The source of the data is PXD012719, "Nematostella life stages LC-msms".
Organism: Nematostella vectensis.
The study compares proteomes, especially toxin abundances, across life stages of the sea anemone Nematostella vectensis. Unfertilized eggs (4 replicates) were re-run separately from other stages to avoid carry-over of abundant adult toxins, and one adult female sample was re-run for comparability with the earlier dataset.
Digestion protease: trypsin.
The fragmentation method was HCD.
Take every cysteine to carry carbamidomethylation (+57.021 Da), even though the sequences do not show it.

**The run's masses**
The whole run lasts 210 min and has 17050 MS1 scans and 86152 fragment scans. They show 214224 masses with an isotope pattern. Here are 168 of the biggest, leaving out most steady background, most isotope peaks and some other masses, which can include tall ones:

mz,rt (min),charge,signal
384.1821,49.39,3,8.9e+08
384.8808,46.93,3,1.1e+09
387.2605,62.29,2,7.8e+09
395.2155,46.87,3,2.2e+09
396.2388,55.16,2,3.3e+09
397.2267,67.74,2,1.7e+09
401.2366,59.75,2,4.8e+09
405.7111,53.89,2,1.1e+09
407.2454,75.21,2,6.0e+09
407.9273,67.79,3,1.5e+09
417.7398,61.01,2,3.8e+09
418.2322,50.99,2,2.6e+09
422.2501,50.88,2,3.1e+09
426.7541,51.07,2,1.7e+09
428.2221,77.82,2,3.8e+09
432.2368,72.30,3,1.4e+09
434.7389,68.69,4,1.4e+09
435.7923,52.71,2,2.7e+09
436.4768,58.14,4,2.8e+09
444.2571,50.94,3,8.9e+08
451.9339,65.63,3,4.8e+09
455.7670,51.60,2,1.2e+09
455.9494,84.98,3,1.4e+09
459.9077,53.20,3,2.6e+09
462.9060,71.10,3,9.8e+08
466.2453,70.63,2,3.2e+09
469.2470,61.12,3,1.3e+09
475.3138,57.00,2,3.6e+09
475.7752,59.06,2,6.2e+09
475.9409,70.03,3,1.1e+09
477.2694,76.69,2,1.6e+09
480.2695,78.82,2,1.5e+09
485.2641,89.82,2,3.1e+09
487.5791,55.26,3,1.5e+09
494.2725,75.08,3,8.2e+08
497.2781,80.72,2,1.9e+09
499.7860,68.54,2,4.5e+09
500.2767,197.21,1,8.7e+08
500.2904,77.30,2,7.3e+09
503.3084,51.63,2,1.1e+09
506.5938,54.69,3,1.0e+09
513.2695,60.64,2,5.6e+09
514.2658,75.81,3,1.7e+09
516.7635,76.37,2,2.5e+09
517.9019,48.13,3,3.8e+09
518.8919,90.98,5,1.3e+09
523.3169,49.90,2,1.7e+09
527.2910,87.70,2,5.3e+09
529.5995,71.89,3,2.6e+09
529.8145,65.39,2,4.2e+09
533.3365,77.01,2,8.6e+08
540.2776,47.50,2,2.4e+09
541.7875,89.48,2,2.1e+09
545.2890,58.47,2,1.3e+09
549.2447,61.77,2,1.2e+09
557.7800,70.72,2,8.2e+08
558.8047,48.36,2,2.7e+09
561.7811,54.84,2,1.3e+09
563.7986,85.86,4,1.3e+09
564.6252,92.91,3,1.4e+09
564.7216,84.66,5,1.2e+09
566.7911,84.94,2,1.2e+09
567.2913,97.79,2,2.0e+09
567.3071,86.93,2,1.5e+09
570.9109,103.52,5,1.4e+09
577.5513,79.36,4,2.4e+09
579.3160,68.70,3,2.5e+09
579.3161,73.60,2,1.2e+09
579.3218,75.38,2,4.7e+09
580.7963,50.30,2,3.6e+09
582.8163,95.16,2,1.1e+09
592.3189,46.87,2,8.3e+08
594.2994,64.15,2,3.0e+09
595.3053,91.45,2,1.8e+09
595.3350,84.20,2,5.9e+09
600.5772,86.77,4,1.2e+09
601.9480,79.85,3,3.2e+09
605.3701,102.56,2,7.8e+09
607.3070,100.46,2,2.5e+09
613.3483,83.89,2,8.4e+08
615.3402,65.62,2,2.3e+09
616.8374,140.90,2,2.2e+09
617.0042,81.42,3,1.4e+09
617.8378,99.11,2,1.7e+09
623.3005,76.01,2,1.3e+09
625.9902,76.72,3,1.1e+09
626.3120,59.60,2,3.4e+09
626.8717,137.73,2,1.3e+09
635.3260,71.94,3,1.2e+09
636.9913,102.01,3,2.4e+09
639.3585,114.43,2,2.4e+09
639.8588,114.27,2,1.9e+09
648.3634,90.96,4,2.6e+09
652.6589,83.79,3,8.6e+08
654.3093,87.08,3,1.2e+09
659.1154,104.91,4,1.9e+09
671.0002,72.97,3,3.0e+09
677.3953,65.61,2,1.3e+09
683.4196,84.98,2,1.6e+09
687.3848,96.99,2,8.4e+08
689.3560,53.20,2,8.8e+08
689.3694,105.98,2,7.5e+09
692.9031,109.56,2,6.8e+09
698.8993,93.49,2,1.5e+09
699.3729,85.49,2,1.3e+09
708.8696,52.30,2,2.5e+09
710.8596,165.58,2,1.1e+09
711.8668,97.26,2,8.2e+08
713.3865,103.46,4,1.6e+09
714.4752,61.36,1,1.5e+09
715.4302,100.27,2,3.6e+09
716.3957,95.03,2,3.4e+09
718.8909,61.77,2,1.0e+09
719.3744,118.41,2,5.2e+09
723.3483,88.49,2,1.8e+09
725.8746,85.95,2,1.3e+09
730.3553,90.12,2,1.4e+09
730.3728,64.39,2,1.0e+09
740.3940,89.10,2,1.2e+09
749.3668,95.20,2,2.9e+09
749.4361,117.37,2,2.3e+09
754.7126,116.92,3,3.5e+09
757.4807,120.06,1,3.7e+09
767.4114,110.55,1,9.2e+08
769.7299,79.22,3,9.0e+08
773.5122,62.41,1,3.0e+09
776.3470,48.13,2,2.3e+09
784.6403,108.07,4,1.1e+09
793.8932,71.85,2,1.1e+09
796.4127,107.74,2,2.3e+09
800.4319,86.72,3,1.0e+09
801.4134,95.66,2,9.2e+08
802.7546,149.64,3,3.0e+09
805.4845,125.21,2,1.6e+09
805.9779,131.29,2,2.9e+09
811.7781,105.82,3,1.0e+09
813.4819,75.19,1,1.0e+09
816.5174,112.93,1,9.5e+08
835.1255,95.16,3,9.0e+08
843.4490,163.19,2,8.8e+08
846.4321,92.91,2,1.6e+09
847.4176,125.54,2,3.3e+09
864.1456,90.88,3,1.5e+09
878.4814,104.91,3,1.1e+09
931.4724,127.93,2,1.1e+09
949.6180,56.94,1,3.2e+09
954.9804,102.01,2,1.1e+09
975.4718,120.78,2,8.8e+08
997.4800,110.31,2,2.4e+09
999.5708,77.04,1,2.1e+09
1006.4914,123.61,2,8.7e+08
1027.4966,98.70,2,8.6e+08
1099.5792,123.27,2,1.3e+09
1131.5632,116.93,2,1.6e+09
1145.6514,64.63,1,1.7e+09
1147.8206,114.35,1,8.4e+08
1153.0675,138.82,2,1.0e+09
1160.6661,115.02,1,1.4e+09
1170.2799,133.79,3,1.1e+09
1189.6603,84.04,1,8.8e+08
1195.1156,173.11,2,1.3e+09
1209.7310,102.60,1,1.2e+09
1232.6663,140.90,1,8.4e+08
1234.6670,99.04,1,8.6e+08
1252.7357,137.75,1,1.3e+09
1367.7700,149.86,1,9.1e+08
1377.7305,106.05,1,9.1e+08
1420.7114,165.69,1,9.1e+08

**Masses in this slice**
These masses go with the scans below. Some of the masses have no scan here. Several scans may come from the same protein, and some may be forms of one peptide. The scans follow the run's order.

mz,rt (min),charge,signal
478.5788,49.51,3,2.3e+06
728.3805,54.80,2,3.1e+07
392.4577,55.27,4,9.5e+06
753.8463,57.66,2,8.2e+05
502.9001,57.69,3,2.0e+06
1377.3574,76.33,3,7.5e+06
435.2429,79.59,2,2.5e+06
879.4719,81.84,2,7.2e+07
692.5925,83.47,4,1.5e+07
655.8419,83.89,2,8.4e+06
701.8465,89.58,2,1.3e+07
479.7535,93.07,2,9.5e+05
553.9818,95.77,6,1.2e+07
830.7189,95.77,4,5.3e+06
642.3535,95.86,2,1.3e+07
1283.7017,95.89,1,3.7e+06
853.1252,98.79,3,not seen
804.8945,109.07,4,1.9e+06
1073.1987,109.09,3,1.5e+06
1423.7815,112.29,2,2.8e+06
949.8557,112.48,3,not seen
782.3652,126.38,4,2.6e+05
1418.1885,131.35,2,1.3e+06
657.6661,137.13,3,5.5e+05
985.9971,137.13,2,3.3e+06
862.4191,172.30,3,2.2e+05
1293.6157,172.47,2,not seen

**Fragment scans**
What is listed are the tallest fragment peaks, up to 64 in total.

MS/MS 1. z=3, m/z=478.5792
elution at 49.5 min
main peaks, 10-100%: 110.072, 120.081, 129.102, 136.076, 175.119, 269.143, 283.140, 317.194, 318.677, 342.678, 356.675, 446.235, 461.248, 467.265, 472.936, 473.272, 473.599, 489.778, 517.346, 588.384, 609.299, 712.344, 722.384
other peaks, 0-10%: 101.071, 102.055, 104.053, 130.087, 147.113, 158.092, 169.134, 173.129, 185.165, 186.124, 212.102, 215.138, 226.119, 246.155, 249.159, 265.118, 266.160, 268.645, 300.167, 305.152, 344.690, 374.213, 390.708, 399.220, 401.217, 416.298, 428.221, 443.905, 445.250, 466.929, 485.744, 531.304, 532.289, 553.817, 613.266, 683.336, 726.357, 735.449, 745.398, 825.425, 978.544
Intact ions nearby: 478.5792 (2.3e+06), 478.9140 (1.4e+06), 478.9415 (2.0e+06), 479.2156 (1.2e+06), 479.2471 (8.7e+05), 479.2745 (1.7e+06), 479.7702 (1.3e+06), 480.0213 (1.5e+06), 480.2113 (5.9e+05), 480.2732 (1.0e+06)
Shortlist:
- HKSEMVIYEAAR (prob. 95%)
Assigned peaks:
m/z 102.055: E immonium
m/z 104.053: M immonium
m/z 110.072: H immonium
m/z 136.076: Y immonium
m/z 158.092: y1-NH3
m/z 175.119: y1
m/z 246.155: y2
m/z 266.160: b2
m/z 300.167: y3-NH3
m/z 305.152: y5++
m/z 317.194: y3
m/z 356.675: b6++
m/z 428.221: y4-H2O
m/z 446.235: y4
m/z 485.744: b8-H2O++
m/z 609.299: y5
m/z 712.344: b6
m/z 722.384: y6
m/z 825.425: b7

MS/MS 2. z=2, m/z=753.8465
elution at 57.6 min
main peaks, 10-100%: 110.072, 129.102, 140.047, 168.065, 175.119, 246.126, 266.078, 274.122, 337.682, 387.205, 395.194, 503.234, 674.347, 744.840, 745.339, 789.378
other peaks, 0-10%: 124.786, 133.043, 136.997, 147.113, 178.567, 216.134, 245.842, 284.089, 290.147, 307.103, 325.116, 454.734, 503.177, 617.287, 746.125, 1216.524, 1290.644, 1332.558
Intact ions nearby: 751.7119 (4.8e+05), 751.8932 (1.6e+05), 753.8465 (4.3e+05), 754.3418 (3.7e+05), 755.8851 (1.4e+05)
Shortlist:
- CLLDTDDEVRDR (prob. 99%)
Assigned peaks:
m/z 133.043: a1
m/z 175.119: y1
m/z 246.126: a2
m/z 274.122: b2
m/z 290.147: y2
m/z 387.205: b3
m/z 395.194: y6++
m/z 503.234: y8++
m/z 617.287: y10++
m/z 674.347: y5
m/z 744.840: prec-H2O++
m/z 745.339: prec-NH3++
m/z 789.378: y6
m/z 1216.524: y10-NH3
m/z 1332.558: b11

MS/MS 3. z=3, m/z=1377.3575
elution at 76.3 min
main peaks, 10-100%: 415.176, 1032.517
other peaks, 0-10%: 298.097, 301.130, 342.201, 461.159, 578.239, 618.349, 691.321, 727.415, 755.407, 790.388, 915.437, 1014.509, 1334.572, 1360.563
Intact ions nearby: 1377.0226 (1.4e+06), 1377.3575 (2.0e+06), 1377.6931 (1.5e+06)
Shortlist: not identified

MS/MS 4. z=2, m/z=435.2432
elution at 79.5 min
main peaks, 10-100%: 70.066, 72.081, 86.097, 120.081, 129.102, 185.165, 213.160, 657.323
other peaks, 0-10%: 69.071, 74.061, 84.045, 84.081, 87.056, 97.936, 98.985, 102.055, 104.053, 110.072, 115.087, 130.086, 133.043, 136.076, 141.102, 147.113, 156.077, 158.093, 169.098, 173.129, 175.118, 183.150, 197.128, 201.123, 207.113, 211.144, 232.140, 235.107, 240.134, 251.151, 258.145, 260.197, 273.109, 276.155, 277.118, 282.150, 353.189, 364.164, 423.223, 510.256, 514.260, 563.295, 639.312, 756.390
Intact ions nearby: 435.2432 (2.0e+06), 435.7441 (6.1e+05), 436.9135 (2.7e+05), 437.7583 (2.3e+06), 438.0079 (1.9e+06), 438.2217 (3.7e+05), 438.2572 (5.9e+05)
Shortlist:
- IVFSFEK (prob. 99%)
Assigned peaks:
m/z 72.081: V immonium
m/z 84.045: E-H2O immonium
m/z 84.081: K-NH3 immonium
m/z 86.097: L/I immonium
m/z 102.055: E immonium
m/z 120.081: F immonium
m/z 129.102: y1-H2O
m/z 130.086: y1-NH3
m/z 147.113: y1
m/z 185.165: a2
m/z 207.113: internal FS-CO
m/z 213.160: b2
m/z 235.107: internal FS
m/z 258.145: y2-H2O
m/z 276.155: y2
m/z 277.118: internal FE
m/z 423.223: y3
m/z 510.256: y4
m/z 639.312: y5-H2O
m/z 657.323: y5
m/z 756.390: y6

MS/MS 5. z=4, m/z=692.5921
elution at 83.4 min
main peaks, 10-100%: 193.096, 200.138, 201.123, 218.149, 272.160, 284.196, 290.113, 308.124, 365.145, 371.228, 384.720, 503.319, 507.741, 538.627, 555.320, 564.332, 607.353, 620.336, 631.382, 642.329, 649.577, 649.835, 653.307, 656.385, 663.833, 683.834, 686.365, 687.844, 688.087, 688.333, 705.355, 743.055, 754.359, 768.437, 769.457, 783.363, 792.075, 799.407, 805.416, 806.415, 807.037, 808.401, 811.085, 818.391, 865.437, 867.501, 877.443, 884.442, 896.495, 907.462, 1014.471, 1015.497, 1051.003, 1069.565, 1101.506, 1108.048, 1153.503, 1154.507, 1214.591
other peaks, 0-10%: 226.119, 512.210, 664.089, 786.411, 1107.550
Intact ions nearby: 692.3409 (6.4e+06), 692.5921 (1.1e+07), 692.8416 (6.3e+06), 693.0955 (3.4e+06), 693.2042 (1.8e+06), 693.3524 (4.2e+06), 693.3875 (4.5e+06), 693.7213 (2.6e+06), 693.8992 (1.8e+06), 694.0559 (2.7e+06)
Shortlist: no reliable match

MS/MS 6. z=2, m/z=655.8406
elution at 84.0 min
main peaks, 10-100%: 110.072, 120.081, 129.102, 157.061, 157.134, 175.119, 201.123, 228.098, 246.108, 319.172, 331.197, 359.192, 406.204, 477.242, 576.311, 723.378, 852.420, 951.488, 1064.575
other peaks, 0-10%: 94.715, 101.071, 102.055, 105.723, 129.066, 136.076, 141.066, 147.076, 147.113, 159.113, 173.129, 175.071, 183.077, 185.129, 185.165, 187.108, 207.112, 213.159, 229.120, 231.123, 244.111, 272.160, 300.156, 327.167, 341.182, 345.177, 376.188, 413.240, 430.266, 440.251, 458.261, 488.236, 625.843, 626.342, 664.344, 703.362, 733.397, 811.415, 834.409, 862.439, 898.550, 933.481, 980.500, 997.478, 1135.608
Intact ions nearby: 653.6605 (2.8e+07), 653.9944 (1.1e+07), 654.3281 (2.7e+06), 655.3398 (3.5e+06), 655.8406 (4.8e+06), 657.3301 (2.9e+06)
Shortlist: unidentified

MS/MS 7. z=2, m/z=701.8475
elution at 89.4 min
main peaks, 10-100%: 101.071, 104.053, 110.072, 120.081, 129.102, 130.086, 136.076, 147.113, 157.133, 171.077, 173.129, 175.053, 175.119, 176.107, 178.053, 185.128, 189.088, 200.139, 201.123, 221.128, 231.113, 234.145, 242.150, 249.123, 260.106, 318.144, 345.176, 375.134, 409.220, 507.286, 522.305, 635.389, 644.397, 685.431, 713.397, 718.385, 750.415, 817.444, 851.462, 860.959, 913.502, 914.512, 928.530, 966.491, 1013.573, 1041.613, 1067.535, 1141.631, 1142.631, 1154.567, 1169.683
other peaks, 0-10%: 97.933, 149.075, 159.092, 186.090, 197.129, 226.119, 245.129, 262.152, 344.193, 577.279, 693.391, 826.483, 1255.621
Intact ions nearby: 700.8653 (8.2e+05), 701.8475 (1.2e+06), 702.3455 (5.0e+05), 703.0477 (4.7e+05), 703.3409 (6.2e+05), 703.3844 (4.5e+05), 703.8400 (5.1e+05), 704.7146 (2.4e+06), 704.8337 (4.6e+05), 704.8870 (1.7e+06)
Shortlist:
- FTSTDTDIIFSR (prob. 99%)
Assigned peaks:
m/z 120.081: F immonium
m/z 171.077: internal TS-H2O
m/z 175.119: y1
m/z 189.088: internal TS
m/z 221.128: a2
m/z 231.113: b2-H2O
m/z 245.129: y2-NH3
m/z 249.123: b2
m/z 262.152: y2
m/z 318.144: b3-H2O
m/z 409.220: y3
m/z 522.305: y4
m/z 635.389: y5
m/z 750.415: y6
m/z 851.462: y7
m/z 966.491: y8
m/z 1067.535: y9
m/z 1154.567: y10
m/z 1255.621: y11

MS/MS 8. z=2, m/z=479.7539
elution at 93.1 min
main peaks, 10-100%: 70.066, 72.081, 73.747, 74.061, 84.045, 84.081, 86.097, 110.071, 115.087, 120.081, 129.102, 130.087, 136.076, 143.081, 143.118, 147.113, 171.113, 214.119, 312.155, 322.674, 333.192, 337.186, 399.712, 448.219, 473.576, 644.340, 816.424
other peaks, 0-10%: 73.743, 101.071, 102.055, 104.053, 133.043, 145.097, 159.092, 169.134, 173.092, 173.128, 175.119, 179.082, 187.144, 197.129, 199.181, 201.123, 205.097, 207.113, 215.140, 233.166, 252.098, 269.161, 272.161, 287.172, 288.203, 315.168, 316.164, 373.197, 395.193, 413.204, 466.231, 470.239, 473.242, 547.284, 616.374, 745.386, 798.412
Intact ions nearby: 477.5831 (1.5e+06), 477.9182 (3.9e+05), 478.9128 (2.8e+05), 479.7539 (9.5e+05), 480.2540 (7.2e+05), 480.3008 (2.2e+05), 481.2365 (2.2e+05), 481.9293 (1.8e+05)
Shortlist:
- ARSPVDSAR (prob. 35%)
- anything else (prob. 65%)
Assigned peaks:
m/z 70.066: P immonium
m/z 72.081: V immonium
m/z 175.119: y1
m/z 312.155: internal PVD
m/z 316.164: y3-NH3
m/z 322.674: y6++
m/z 333.192: y3
m/z 448.219: y4
m/z 547.284: y5
m/z 644.340: y6

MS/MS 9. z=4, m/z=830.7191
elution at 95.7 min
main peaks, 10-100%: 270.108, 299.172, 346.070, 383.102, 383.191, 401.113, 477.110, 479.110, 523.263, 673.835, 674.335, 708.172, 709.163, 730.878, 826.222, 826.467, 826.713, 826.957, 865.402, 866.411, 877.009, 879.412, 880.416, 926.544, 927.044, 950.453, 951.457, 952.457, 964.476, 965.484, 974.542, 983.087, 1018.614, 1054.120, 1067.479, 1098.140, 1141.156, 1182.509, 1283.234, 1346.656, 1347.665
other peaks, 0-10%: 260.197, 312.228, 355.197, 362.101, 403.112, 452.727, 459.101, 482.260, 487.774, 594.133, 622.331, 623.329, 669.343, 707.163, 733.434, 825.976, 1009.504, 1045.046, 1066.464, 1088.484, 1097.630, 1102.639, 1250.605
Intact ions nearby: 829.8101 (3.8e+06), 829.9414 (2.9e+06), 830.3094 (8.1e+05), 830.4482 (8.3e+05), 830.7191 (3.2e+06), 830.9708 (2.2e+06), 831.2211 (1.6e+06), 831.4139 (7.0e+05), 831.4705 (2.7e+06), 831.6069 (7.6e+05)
Shortlist:
- QAVVDKNPSVSSAALVSSLHLLKPNFDVVKR as its M+1 isotope (prob. 85%)
- anything else (prob. 15%)
Assigned peaks:
m/z 299.172: b3
m/z 487.774: y8++
m/z 669.343: b14-NH3++
m/z 733.434: y12++
m/z 877.009: y15++
m/z 926.544: y16++
m/z 927.044: y16++ isotope
m/z 974.542: y8
m/z 983.087: y17++
m/z 1018.614: y18++
m/z 1054.120: y19++
m/z 1097.630: y20++
m/z 1098.140: y20++ isotope
m/z 1102.639: y9
m/z 1141.156: y21++

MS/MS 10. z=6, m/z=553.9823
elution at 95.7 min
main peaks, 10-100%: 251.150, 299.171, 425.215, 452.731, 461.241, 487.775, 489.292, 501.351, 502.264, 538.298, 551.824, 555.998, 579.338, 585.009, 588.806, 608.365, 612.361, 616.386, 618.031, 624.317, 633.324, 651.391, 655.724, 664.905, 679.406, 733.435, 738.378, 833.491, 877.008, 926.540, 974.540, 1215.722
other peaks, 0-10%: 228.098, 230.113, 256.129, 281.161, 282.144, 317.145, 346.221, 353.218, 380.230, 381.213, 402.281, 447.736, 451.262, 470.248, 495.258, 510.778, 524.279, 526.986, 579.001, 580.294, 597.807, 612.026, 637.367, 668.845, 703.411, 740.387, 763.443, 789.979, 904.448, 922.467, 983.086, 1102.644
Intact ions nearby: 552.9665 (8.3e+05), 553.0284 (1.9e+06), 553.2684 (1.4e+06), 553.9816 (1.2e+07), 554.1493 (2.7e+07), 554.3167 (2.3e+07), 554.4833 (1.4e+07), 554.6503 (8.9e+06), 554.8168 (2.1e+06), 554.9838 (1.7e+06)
Shortlist:
- QAVVDKNPSVSSAALVSSLHLLKPNFDVVKR (prob. 99%)
Assigned peaks:
m/z 230.113: internal SAA
m/z 251.150: internal LH
m/z 281.161: b3-H2O
m/z 282.144: b3-NH3
m/z 299.171: b3
m/z 317.145: internal SSAA
m/z 380.230: b4-H2O
m/z 381.213: b4-NH3
m/z 402.281: y3
m/z 425.215: internal SSLH
m/z 461.241: b9-H2O++
m/z 470.248: b9++
m/z 487.775: y8++
m/z 489.292: y12+++
m/z 495.258: b5-H2O
m/z 501.351: y4
m/z 510.778: b10-H2O++
m/z 526.986: y13+++
m/z 551.824: y9++
m/z 555.998: y14+++
m/z 585.009: y15+++
m/z 597.807: b12-H2O++
m/z 608.365: y10++
m/z 618.031: y16+++
m/z 633.324: b13-H2O++
m/z 655.724: y17+++
m/z 664.905: y11++
m/z 668.845: b14-H2O++
m/z 679.406: y18+++
m/z 733.435: y12++
m/z 738.378: b7-NH3
m/z 763.443: y6
m/z 789.979: y13++
m/z 833.491: y14++
m/z 877.008: y15++
m/z 922.467: b9-NH3
m/z 926.540: y16++
m/z 974.540: y8
m/z 983.086: y17++
m/z 1102.644: y9
m/z 1215.722: y10

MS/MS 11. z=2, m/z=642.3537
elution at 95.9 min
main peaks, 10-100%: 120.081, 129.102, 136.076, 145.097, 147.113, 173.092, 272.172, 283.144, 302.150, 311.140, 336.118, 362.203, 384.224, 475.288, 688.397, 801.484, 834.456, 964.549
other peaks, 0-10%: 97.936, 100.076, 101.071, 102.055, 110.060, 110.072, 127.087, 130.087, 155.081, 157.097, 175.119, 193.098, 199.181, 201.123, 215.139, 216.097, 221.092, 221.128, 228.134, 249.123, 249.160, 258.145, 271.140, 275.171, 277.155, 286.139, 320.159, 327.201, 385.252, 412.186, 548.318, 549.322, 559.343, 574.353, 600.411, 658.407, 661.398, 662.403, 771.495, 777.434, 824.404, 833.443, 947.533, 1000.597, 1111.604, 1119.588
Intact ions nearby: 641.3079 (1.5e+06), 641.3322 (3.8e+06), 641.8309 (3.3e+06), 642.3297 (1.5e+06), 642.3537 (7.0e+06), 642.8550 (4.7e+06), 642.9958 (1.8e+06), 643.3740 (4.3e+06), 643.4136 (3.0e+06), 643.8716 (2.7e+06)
Shortlist:
- ATFYLNVLSQK (prob. 99%)
Assigned peaks:
m/z 101.071: Q immonium
m/z 120.081: F immonium
m/z 129.102: y1-H2O
m/z 130.087: y1-NH3
m/z 136.076: Y immonium
m/z 145.097: a2
m/z 147.113: y1
m/z 155.081: b2-H2O
m/z 173.092: b2
m/z 201.123: internal LS
m/z 216.097: internal SQ
m/z 221.128: internal TF-CO
m/z 228.134: internal LN
m/z 249.123: internal TF
m/z 249.160: internal YL-CO
m/z 258.145: y2-NH3
m/z 275.171: y2
m/z 277.155: internal YL
m/z 283.144: internal FY-CO
m/z 302.150: b3-H2O
m/z 311.140: internal FY
m/z 320.159: b3
m/z 327.201: internal LNV
m/z 362.203: y3
m/z 412.186: internal TFY
m/z 475.288: y4
m/z 574.353: y5
m/z 688.397: y6
m/z 801.484: y7
m/z 947.533: y8-NH3
m/z 964.549: y8
m/z 1111.604: y9
m/z 1119.588: b10-H2O

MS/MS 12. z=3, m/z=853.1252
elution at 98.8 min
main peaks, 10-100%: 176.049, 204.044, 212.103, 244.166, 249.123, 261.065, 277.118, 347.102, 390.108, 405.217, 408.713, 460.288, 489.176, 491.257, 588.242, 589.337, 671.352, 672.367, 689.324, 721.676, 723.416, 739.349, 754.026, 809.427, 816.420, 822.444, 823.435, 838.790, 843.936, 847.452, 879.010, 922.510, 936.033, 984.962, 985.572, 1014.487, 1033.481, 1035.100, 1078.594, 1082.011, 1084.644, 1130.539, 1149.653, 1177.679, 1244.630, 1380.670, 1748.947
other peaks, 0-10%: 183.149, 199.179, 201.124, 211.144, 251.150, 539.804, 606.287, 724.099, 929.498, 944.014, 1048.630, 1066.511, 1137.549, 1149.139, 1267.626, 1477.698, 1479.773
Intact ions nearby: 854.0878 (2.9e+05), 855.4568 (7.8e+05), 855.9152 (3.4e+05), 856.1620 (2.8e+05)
Shortlist: none found

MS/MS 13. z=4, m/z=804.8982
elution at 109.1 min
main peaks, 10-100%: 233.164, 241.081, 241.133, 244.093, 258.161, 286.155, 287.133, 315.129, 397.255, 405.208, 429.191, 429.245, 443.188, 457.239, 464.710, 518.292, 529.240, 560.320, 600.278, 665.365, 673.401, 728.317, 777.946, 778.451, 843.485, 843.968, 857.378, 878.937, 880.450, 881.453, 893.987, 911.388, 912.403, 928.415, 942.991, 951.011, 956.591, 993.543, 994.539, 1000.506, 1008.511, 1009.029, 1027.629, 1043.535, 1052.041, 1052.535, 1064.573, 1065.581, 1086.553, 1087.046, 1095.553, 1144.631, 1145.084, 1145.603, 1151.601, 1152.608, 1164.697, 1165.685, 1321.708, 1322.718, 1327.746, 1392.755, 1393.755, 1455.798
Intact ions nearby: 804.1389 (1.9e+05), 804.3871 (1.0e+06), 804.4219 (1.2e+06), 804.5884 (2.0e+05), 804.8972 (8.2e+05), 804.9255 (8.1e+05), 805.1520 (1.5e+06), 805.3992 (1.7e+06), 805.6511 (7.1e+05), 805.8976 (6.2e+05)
Shortlist:
- WVNEAQEAVSSDNTMVQYHALGLLYHIK (prob. 99%)
Assigned peaks:
m/z 258.161: a2
m/z 286.155: b2
m/z 315.129: internal NEA
m/z 397.255: y3
m/z 429.191: internal QYH
m/z 443.188: internal NEAQ
m/z 529.240: b4
m/z 560.320: y4
m/z 600.278: b5
m/z 673.401: y5
m/z 777.946: y13++
m/z 778.451: y13++ isotope
m/z 857.378: b7
m/z 893.987: y15++
m/z 911.388: b8-NH3
m/z 928.415: b8
m/z 951.011: y16++
m/z 956.591: y8
m/z 1008.511: y17++
m/z 1027.629: y9
m/z 1043.535: y18-NH3++
m/z 1052.041: y18++
m/z 1052.535: y18++ isotope
m/z 1086.553: y19-H2O++
m/z 1087.046: y19-NH3++
m/z 1095.553: y19++
m/z 1145.084: y20++
m/z 1164.697: y10
m/z 1327.746: y11
m/z 1455.798: y12

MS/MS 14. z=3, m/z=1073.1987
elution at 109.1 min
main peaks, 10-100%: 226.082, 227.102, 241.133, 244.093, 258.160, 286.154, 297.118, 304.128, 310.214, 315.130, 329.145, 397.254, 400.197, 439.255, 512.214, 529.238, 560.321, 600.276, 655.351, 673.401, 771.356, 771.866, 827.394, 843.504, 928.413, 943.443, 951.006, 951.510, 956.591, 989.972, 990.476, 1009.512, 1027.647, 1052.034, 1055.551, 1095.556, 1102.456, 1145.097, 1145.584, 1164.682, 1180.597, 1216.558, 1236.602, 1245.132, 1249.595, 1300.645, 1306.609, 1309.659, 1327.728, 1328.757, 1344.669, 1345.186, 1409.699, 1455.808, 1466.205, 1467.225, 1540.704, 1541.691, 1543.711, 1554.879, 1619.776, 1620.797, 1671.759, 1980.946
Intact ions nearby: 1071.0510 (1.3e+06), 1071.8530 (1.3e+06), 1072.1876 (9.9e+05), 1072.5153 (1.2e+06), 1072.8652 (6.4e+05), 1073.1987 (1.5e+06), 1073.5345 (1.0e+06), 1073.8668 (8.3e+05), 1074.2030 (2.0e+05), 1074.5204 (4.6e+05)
Shortlist:
- WVNEAQEAVSSDNTMVQYHALGLLYHIK as its M+1 isotope (prob. 99%)
Assigned peaks:
m/z 226.082: internal NE-H2O
m/z 244.093: internal NE
m/z 258.160: a2
m/z 286.154: b2
m/z 297.118: internal NEA-H2O
m/z 315.130: internal NEA
m/z 329.145: internal EAQ
m/z 397.254: y3
m/z 400.197: b3
m/z 512.214: b4-NH3
m/z 529.238: b4
m/z 560.321: y4
m/z 600.276: b5
m/z 673.401: y5
m/z 843.504: y7
m/z 928.413: b8
m/z 951.006: y16++
m/z 951.510: y16++ isotope
m/z 956.591: y8
m/z 1052.034: y18++
m/z 1095.556: y19++
m/z 1145.097: y20++
m/z 1164.682: y10
m/z 1180.597: y21++
m/z 1236.602: y22-NH3++
m/z 1245.132: y22++
m/z 1300.645: y23-NH3++
m/z 1327.728: y11
m/z 1344.669: y24++
m/z 1455.808: y12
m/z 1466.205: y26++
m/z 1554.879: y13

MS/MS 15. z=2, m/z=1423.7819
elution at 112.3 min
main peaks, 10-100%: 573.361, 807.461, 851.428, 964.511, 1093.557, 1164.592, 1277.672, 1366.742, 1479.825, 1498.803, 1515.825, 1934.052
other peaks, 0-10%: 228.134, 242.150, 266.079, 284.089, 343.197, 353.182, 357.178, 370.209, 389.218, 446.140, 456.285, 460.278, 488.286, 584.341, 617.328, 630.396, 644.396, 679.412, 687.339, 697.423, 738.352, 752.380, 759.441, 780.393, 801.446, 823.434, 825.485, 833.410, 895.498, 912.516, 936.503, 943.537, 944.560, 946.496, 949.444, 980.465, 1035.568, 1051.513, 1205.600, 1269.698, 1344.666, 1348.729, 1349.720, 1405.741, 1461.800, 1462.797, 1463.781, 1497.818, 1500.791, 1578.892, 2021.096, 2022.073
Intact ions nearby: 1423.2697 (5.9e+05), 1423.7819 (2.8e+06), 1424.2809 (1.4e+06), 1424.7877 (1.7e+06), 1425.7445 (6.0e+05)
Shortlist:
- TLQLQLQSPSGNVLPPNNGGTVTQLIR as its M+1 isotope (prob. 90%)
Assigned peaks:
m/z 242.150: internal LQ
m/z 343.197: b3
m/z 370.209: internal QLQ
m/z 456.285: b4
m/z 584.341: b5
m/z 630.396: y5
m/z 679.412: b6-H2O
m/z 697.423: b6
m/z 825.485: b7
m/z 895.498: b8-NH3
m/z 912.516: b8
m/z 944.560: y9
m/z 1269.698: y12
m/z 1348.729: b13-H2O
m/z 1349.720: b13-NH3
m/z 1366.742: b13
m/z 1461.800: b14-H2O
m/z 1462.797: b14-NH3
m/z 1479.825: b14
m/z 1578.892: y15
m/z 1934.052: y19
m/z 2021.096: y20

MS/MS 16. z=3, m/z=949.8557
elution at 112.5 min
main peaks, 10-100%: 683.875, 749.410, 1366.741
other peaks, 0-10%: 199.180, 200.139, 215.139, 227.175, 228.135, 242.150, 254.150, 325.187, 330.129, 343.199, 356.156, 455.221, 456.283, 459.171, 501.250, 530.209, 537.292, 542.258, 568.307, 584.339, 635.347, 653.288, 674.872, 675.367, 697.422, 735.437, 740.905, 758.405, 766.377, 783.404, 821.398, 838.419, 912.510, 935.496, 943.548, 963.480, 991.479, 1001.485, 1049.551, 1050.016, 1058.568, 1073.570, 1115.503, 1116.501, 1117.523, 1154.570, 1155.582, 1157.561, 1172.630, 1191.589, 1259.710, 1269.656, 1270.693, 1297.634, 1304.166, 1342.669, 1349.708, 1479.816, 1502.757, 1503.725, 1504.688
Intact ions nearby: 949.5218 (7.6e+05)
Shortlist:
- TLQLQLQSPSGNVLPPNNGGTVTQLIR as its M+2 isotope (prob. 65%)
- TLQLQLQSPSGN[+0.9840]VLPPNNGGTVTQLIR as its M+1 isotope (prob. 25%)
Assigned peaks for the first candidate:
m/z 199.180: internal LI-CO
m/z 215.139: b2
m/z 227.175: internal LI
m/z 242.150: internal LQ
m/z 325.187: b3-H2O
m/z 343.199: b3
m/z 356.156: internal PSGN
m/z 455.221: internal PSGNV
m/z 456.283: b4
m/z 568.307: internal PSGNVL
m/z 584.339: b5
m/z 635.347: y12++
m/z 674.872: y13-H2O++
m/z 675.367: y13-NH3++
m/z 683.875: y13++
m/z 697.422: b6
m/z 912.510: b8
m/z 1172.630: y11
m/z 1349.708: b13-NH3
m/z 1366.741: b13
m/z 1479.816: b14

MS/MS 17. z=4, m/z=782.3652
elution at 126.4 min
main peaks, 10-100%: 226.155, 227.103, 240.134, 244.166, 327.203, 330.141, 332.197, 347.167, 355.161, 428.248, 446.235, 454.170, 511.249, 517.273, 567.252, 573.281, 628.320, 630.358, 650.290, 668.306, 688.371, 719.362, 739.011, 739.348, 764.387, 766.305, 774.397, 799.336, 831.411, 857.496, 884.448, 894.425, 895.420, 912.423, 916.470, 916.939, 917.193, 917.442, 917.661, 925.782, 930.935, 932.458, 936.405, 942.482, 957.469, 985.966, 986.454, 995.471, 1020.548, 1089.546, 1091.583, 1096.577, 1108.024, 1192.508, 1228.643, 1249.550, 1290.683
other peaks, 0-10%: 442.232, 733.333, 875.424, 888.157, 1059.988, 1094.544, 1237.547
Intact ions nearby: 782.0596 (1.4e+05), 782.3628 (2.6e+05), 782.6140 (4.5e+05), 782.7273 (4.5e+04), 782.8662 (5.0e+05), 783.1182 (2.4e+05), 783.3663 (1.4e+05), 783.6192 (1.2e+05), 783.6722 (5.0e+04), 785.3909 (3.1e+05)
Shortlist:
- DGSGHITMIPEQAEDMWHAYNLIAVGDR (prob. 99%)
Assigned peaks:
m/z 227.103: internal PE
m/z 330.141: y3-NH3
m/z 347.167: y3
m/z 355.161: internal PEQ
m/z 446.235: y4
m/z 454.170: b5
m/z 517.273: y5
m/z 567.252: b6
m/z 630.358: y6
m/z 650.290: b7-H2O
m/z 668.306: b7
m/z 739.011: y19+++
m/z 739.348: y26++++
m/z 764.387: y13-H2O++
m/z 799.336: b8
m/z 895.420: y15++
m/z 912.423: b9
m/z 930.935: y16++
m/z 985.966: y17-H2O++
m/z 986.454: y17-NH3++
m/z 1020.548: y9
m/z 1091.583: y10
m/z 1108.024: y19++
m/z 1192.508: b21++
m/z 1228.643: y11
m/z 1249.550: b12-NH3

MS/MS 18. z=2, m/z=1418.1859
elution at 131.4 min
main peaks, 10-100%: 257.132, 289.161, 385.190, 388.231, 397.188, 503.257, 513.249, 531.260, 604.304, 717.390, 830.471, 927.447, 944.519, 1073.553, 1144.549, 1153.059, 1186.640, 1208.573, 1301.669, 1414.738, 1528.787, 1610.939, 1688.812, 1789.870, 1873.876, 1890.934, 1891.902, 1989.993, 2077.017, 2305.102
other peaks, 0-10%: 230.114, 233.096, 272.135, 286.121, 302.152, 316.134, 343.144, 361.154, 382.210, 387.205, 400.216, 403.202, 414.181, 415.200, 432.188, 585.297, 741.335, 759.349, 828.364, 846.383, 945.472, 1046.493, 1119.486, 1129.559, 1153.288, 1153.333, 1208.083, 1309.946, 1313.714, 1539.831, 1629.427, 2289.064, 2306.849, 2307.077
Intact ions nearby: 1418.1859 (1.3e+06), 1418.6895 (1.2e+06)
Shortlist:
- VAMTQPMSVTTCNLDLENLITDVNR (prob. 99%)
Assigned peaks:
m/z 230.114: internal TQ
m/z 233.096: internal MT
m/z 272.135: y2-NH3
m/z 289.161: y2
m/z 302.152: b3
m/z 316.134: internal PMS
m/z 343.144: internal MTQ-H2O
m/z 361.154: internal MTQ
m/z 385.190: b4-H2O
m/z 388.231: y3
m/z 403.202: b4
m/z 415.200: internal PMSV
m/z 432.188: internal AMTQ
m/z 503.257: y4
m/z 513.249: b5-H2O
m/z 531.260: b5
m/z 604.304: y5
m/z 717.390: y6
m/z 741.335: b7-H2O
m/z 759.349: b7
m/z 828.364: b8-H2O
m/z 830.471: y7
m/z 846.383: b8
m/z 927.447: b9-H2O
m/z 944.519: y8
m/z 1046.493: b10
m/z 1073.553: y9
m/z 1144.549: y20-NH3++
m/z 1153.059: y20++
m/z 1186.640: y10
m/z 1208.083: y21-H2O++
m/z 1208.573: y21-NH3++
m/z 1301.669: y11
m/z 1414.738: y12
m/z 1528.787: y13
m/z 1688.812: y14
m/z 1789.870: y15
m/z 1873.876: b17-H2O
m/z 1890.934: y16
m/z 1989.993: y17
m/z 2077.017: y18
m/z 2305.102: y20

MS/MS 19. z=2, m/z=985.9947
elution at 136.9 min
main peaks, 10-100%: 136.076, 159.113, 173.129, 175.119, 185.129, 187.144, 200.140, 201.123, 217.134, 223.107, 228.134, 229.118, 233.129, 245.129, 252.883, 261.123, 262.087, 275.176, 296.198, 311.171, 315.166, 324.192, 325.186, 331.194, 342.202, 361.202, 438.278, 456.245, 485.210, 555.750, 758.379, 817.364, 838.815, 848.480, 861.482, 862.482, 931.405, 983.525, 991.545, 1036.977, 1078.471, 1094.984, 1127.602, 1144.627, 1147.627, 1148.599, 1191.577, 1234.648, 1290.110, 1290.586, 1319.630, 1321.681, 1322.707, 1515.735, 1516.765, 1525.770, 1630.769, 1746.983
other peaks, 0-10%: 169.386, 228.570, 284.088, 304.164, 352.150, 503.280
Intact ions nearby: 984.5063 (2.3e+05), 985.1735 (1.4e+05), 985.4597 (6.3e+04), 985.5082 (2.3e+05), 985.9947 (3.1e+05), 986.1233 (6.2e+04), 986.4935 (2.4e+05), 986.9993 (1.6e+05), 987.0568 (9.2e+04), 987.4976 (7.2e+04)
Shortlist:
- ALTCGFSSGVEFLQLWR (prob. 99%)
Assigned peaks:
m/z 175.119: y1
m/z 185.129: b2
m/z 361.202: y2
m/z 485.210: b5-H2O
m/z 862.482: y6
m/z 991.545: y7
m/z 1147.627: y9
m/z 1234.648: y10
m/z 1321.681: y11
m/z 1525.770: y13

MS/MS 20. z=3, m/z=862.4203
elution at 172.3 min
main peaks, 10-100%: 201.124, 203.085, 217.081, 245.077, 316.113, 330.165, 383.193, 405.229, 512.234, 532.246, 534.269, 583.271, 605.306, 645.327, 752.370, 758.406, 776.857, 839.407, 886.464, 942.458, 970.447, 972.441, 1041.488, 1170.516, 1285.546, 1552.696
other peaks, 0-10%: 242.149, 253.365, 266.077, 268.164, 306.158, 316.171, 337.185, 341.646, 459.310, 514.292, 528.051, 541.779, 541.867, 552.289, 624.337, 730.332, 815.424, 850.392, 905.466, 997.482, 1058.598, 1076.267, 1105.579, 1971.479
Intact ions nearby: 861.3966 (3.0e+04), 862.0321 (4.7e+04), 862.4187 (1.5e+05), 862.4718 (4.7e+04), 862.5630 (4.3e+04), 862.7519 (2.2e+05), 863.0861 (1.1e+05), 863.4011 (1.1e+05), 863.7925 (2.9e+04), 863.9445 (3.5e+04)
Shortlist:
- AMISELLGAFPGIDEAMSFAEVMR (prob. 99%)
Assigned peaks:
m/z 201.124: internal IS
m/z 203.085: b2
m/z 217.081: internal SE
m/z 242.149: internal LGA
m/z 245.077: internal DE
m/z 268.164: internal PGI
m/z 306.158: y2
m/z 316.113: internal DEA
m/z 316.171: b3
m/z 330.165: internal ISE
m/z 383.193: internal PGID
m/z 405.229: y3
m/z 512.234: y9-H2O++
m/z 532.246: b5
m/z 534.269: y4
m/z 583.271: internal PGIDEA
m/z 605.306: y5
m/z 645.327: b6
m/z 752.370: y6
m/z 758.406: b7
m/z 776.857: y14++
m/z 815.424: b8
m/z 839.407: y7
m/z 850.392: y15++
m/z 886.464: b9
m/z 970.447: y8
m/z 1041.488: y9
m/z 1170.516: y10
m/z 1285.546: y11
m/z 1552.696: y14

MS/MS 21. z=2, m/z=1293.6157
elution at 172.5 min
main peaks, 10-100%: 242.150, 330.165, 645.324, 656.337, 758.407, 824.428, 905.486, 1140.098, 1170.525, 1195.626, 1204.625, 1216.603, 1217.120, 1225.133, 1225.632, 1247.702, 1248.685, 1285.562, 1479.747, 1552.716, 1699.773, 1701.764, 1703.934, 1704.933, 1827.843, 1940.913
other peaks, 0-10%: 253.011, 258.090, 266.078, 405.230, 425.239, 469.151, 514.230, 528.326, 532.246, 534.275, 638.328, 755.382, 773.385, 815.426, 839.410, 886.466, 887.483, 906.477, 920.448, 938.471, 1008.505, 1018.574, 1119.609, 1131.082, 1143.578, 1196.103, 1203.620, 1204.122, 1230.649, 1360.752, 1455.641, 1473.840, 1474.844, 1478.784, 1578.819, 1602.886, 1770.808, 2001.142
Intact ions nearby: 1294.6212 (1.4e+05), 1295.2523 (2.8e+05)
Shortlist:
- AMISELLGAFPGIDEAMSFAEVMR as its M+1 isotope (prob. 90%)
Assigned peaks:
m/z 242.150: internal LGA
m/z 330.165: internal ISE
m/z 405.230: y3
m/z 514.230: b5-H2O
m/z 532.246: b5
m/z 534.275: y4
m/z 645.324: b6
m/z 758.407: b7
m/z 815.426: b8
m/z 839.410: y7
m/z 886.466: b9
m/z 1170.525: y10
m/z 1285.562: y11
m/z 1455.641: y13
m/z 1552.716: y14
m/z 1699.773: y15
m/z 1770.808: y16
m/z 1827.843: y17
m/z 1940.913: y18

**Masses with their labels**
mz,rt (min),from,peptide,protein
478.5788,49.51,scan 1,HKSEMVIYEAAR,Coatomer subunit gamma (A7S6Q5)
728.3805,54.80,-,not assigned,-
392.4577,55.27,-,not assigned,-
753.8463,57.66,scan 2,CLLDTDDEVRDR,Coatomer subunit gamma (A7S6Q5)
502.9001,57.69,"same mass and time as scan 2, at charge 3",CLLDTDDEVRDR,Coatomer subunit gamma (A7S6Q5)
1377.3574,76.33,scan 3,not assigned,-
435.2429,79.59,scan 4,IVFSFEK,GAE domain-containing protein (A7S2T6)
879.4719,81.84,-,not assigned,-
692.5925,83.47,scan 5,not assigned,-
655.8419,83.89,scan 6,not assigned,-
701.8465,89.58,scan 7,FTSTDTDIIFSR,Tubulin polymerization-promoting protein family member 3 (A7SHU5)
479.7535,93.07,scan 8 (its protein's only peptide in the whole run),ARSPVDSAR (only a guess),"Uncharacterized protein (A7SF86), if the peptide is right (rests on one peptide)"
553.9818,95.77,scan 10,QAVVDKNPSVSSAALVSSLHLLKPNFDVVKR,Coatomer subunit gamma (A7S6Q5)
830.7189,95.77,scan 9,QAVVDKNPSVSSAALVSSLHLLKPNFDVVKR as its M+1 isotope,Coatomer subunit gamma (A7S6Q5)
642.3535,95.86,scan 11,ATFYLNVLSQK,Coatomer subunit gamma (A7S6Q5)
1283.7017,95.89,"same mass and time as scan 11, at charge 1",ATFYLNVLSQK,Coatomer subunit gamma (A7S6Q5)
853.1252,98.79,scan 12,not assigned,-
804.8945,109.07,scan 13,WVNEAQEAVSSDNTMVQYHALGLLYHIK,Coatomer subunit gamma (A7S6Q5)
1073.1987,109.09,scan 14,WVNEAQEAVSSDNTMVQYHALGLLYHIK as its M+1 isotope,Coatomer subunit gamma (A7S6Q5)
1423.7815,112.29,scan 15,TLQLQLQSPSGNVLPPNNGGTVTQLIR as its M+1 isotope,GAE domain-containing protein (A7S2T6)
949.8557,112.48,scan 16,TLQLQLQSPSGNVLPPNNGGTVTQLIR as its M+2 isotope (uncertain),GAE domain-containing protein (A7S2T6)
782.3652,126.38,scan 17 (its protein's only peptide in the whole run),DGSGHITMIPEQAEDMWHAYNLIAVGDR,Protein pelota homolog (A7SF30) (rests on one peptide)
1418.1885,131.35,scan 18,VAMTQPMSVTTCNLDLENLITDVNR,Coatomer subunit gamma (A7S6Q5)
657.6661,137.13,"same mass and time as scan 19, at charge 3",ALTCGFSSGVEFLQLWR,RRM domain-containing protein (A7SFY3)
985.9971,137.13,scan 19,ALTCGFSSGVEFLQLWR,RRM domain-containing protein (A7SFY3)
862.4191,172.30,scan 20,AMISELLGAFPGIDEAMSFAEVMR,v1g161623
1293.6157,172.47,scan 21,AMISELLGAFPGIDEAMSFAEVMR as its M+1 isotope,v1g161623

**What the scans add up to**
- Scans 1, 2, 9, 10, 11, 13, 14 and 18: 6 peptides of Coatomer subunit gamma (NEMVEDRAFT_v1g186367, A7S6Q5). These scans cover residues 146-204, 261-272, 314-338 and 516-538 of its 881 residues.
- Scans 4, 15 and 16: 2 peptides of GAE domain-containing protein (NEMVEDRAFT_v1g102466, A7S2T6). These scans cover residues 88-94 and 129-155 of its 192 residues.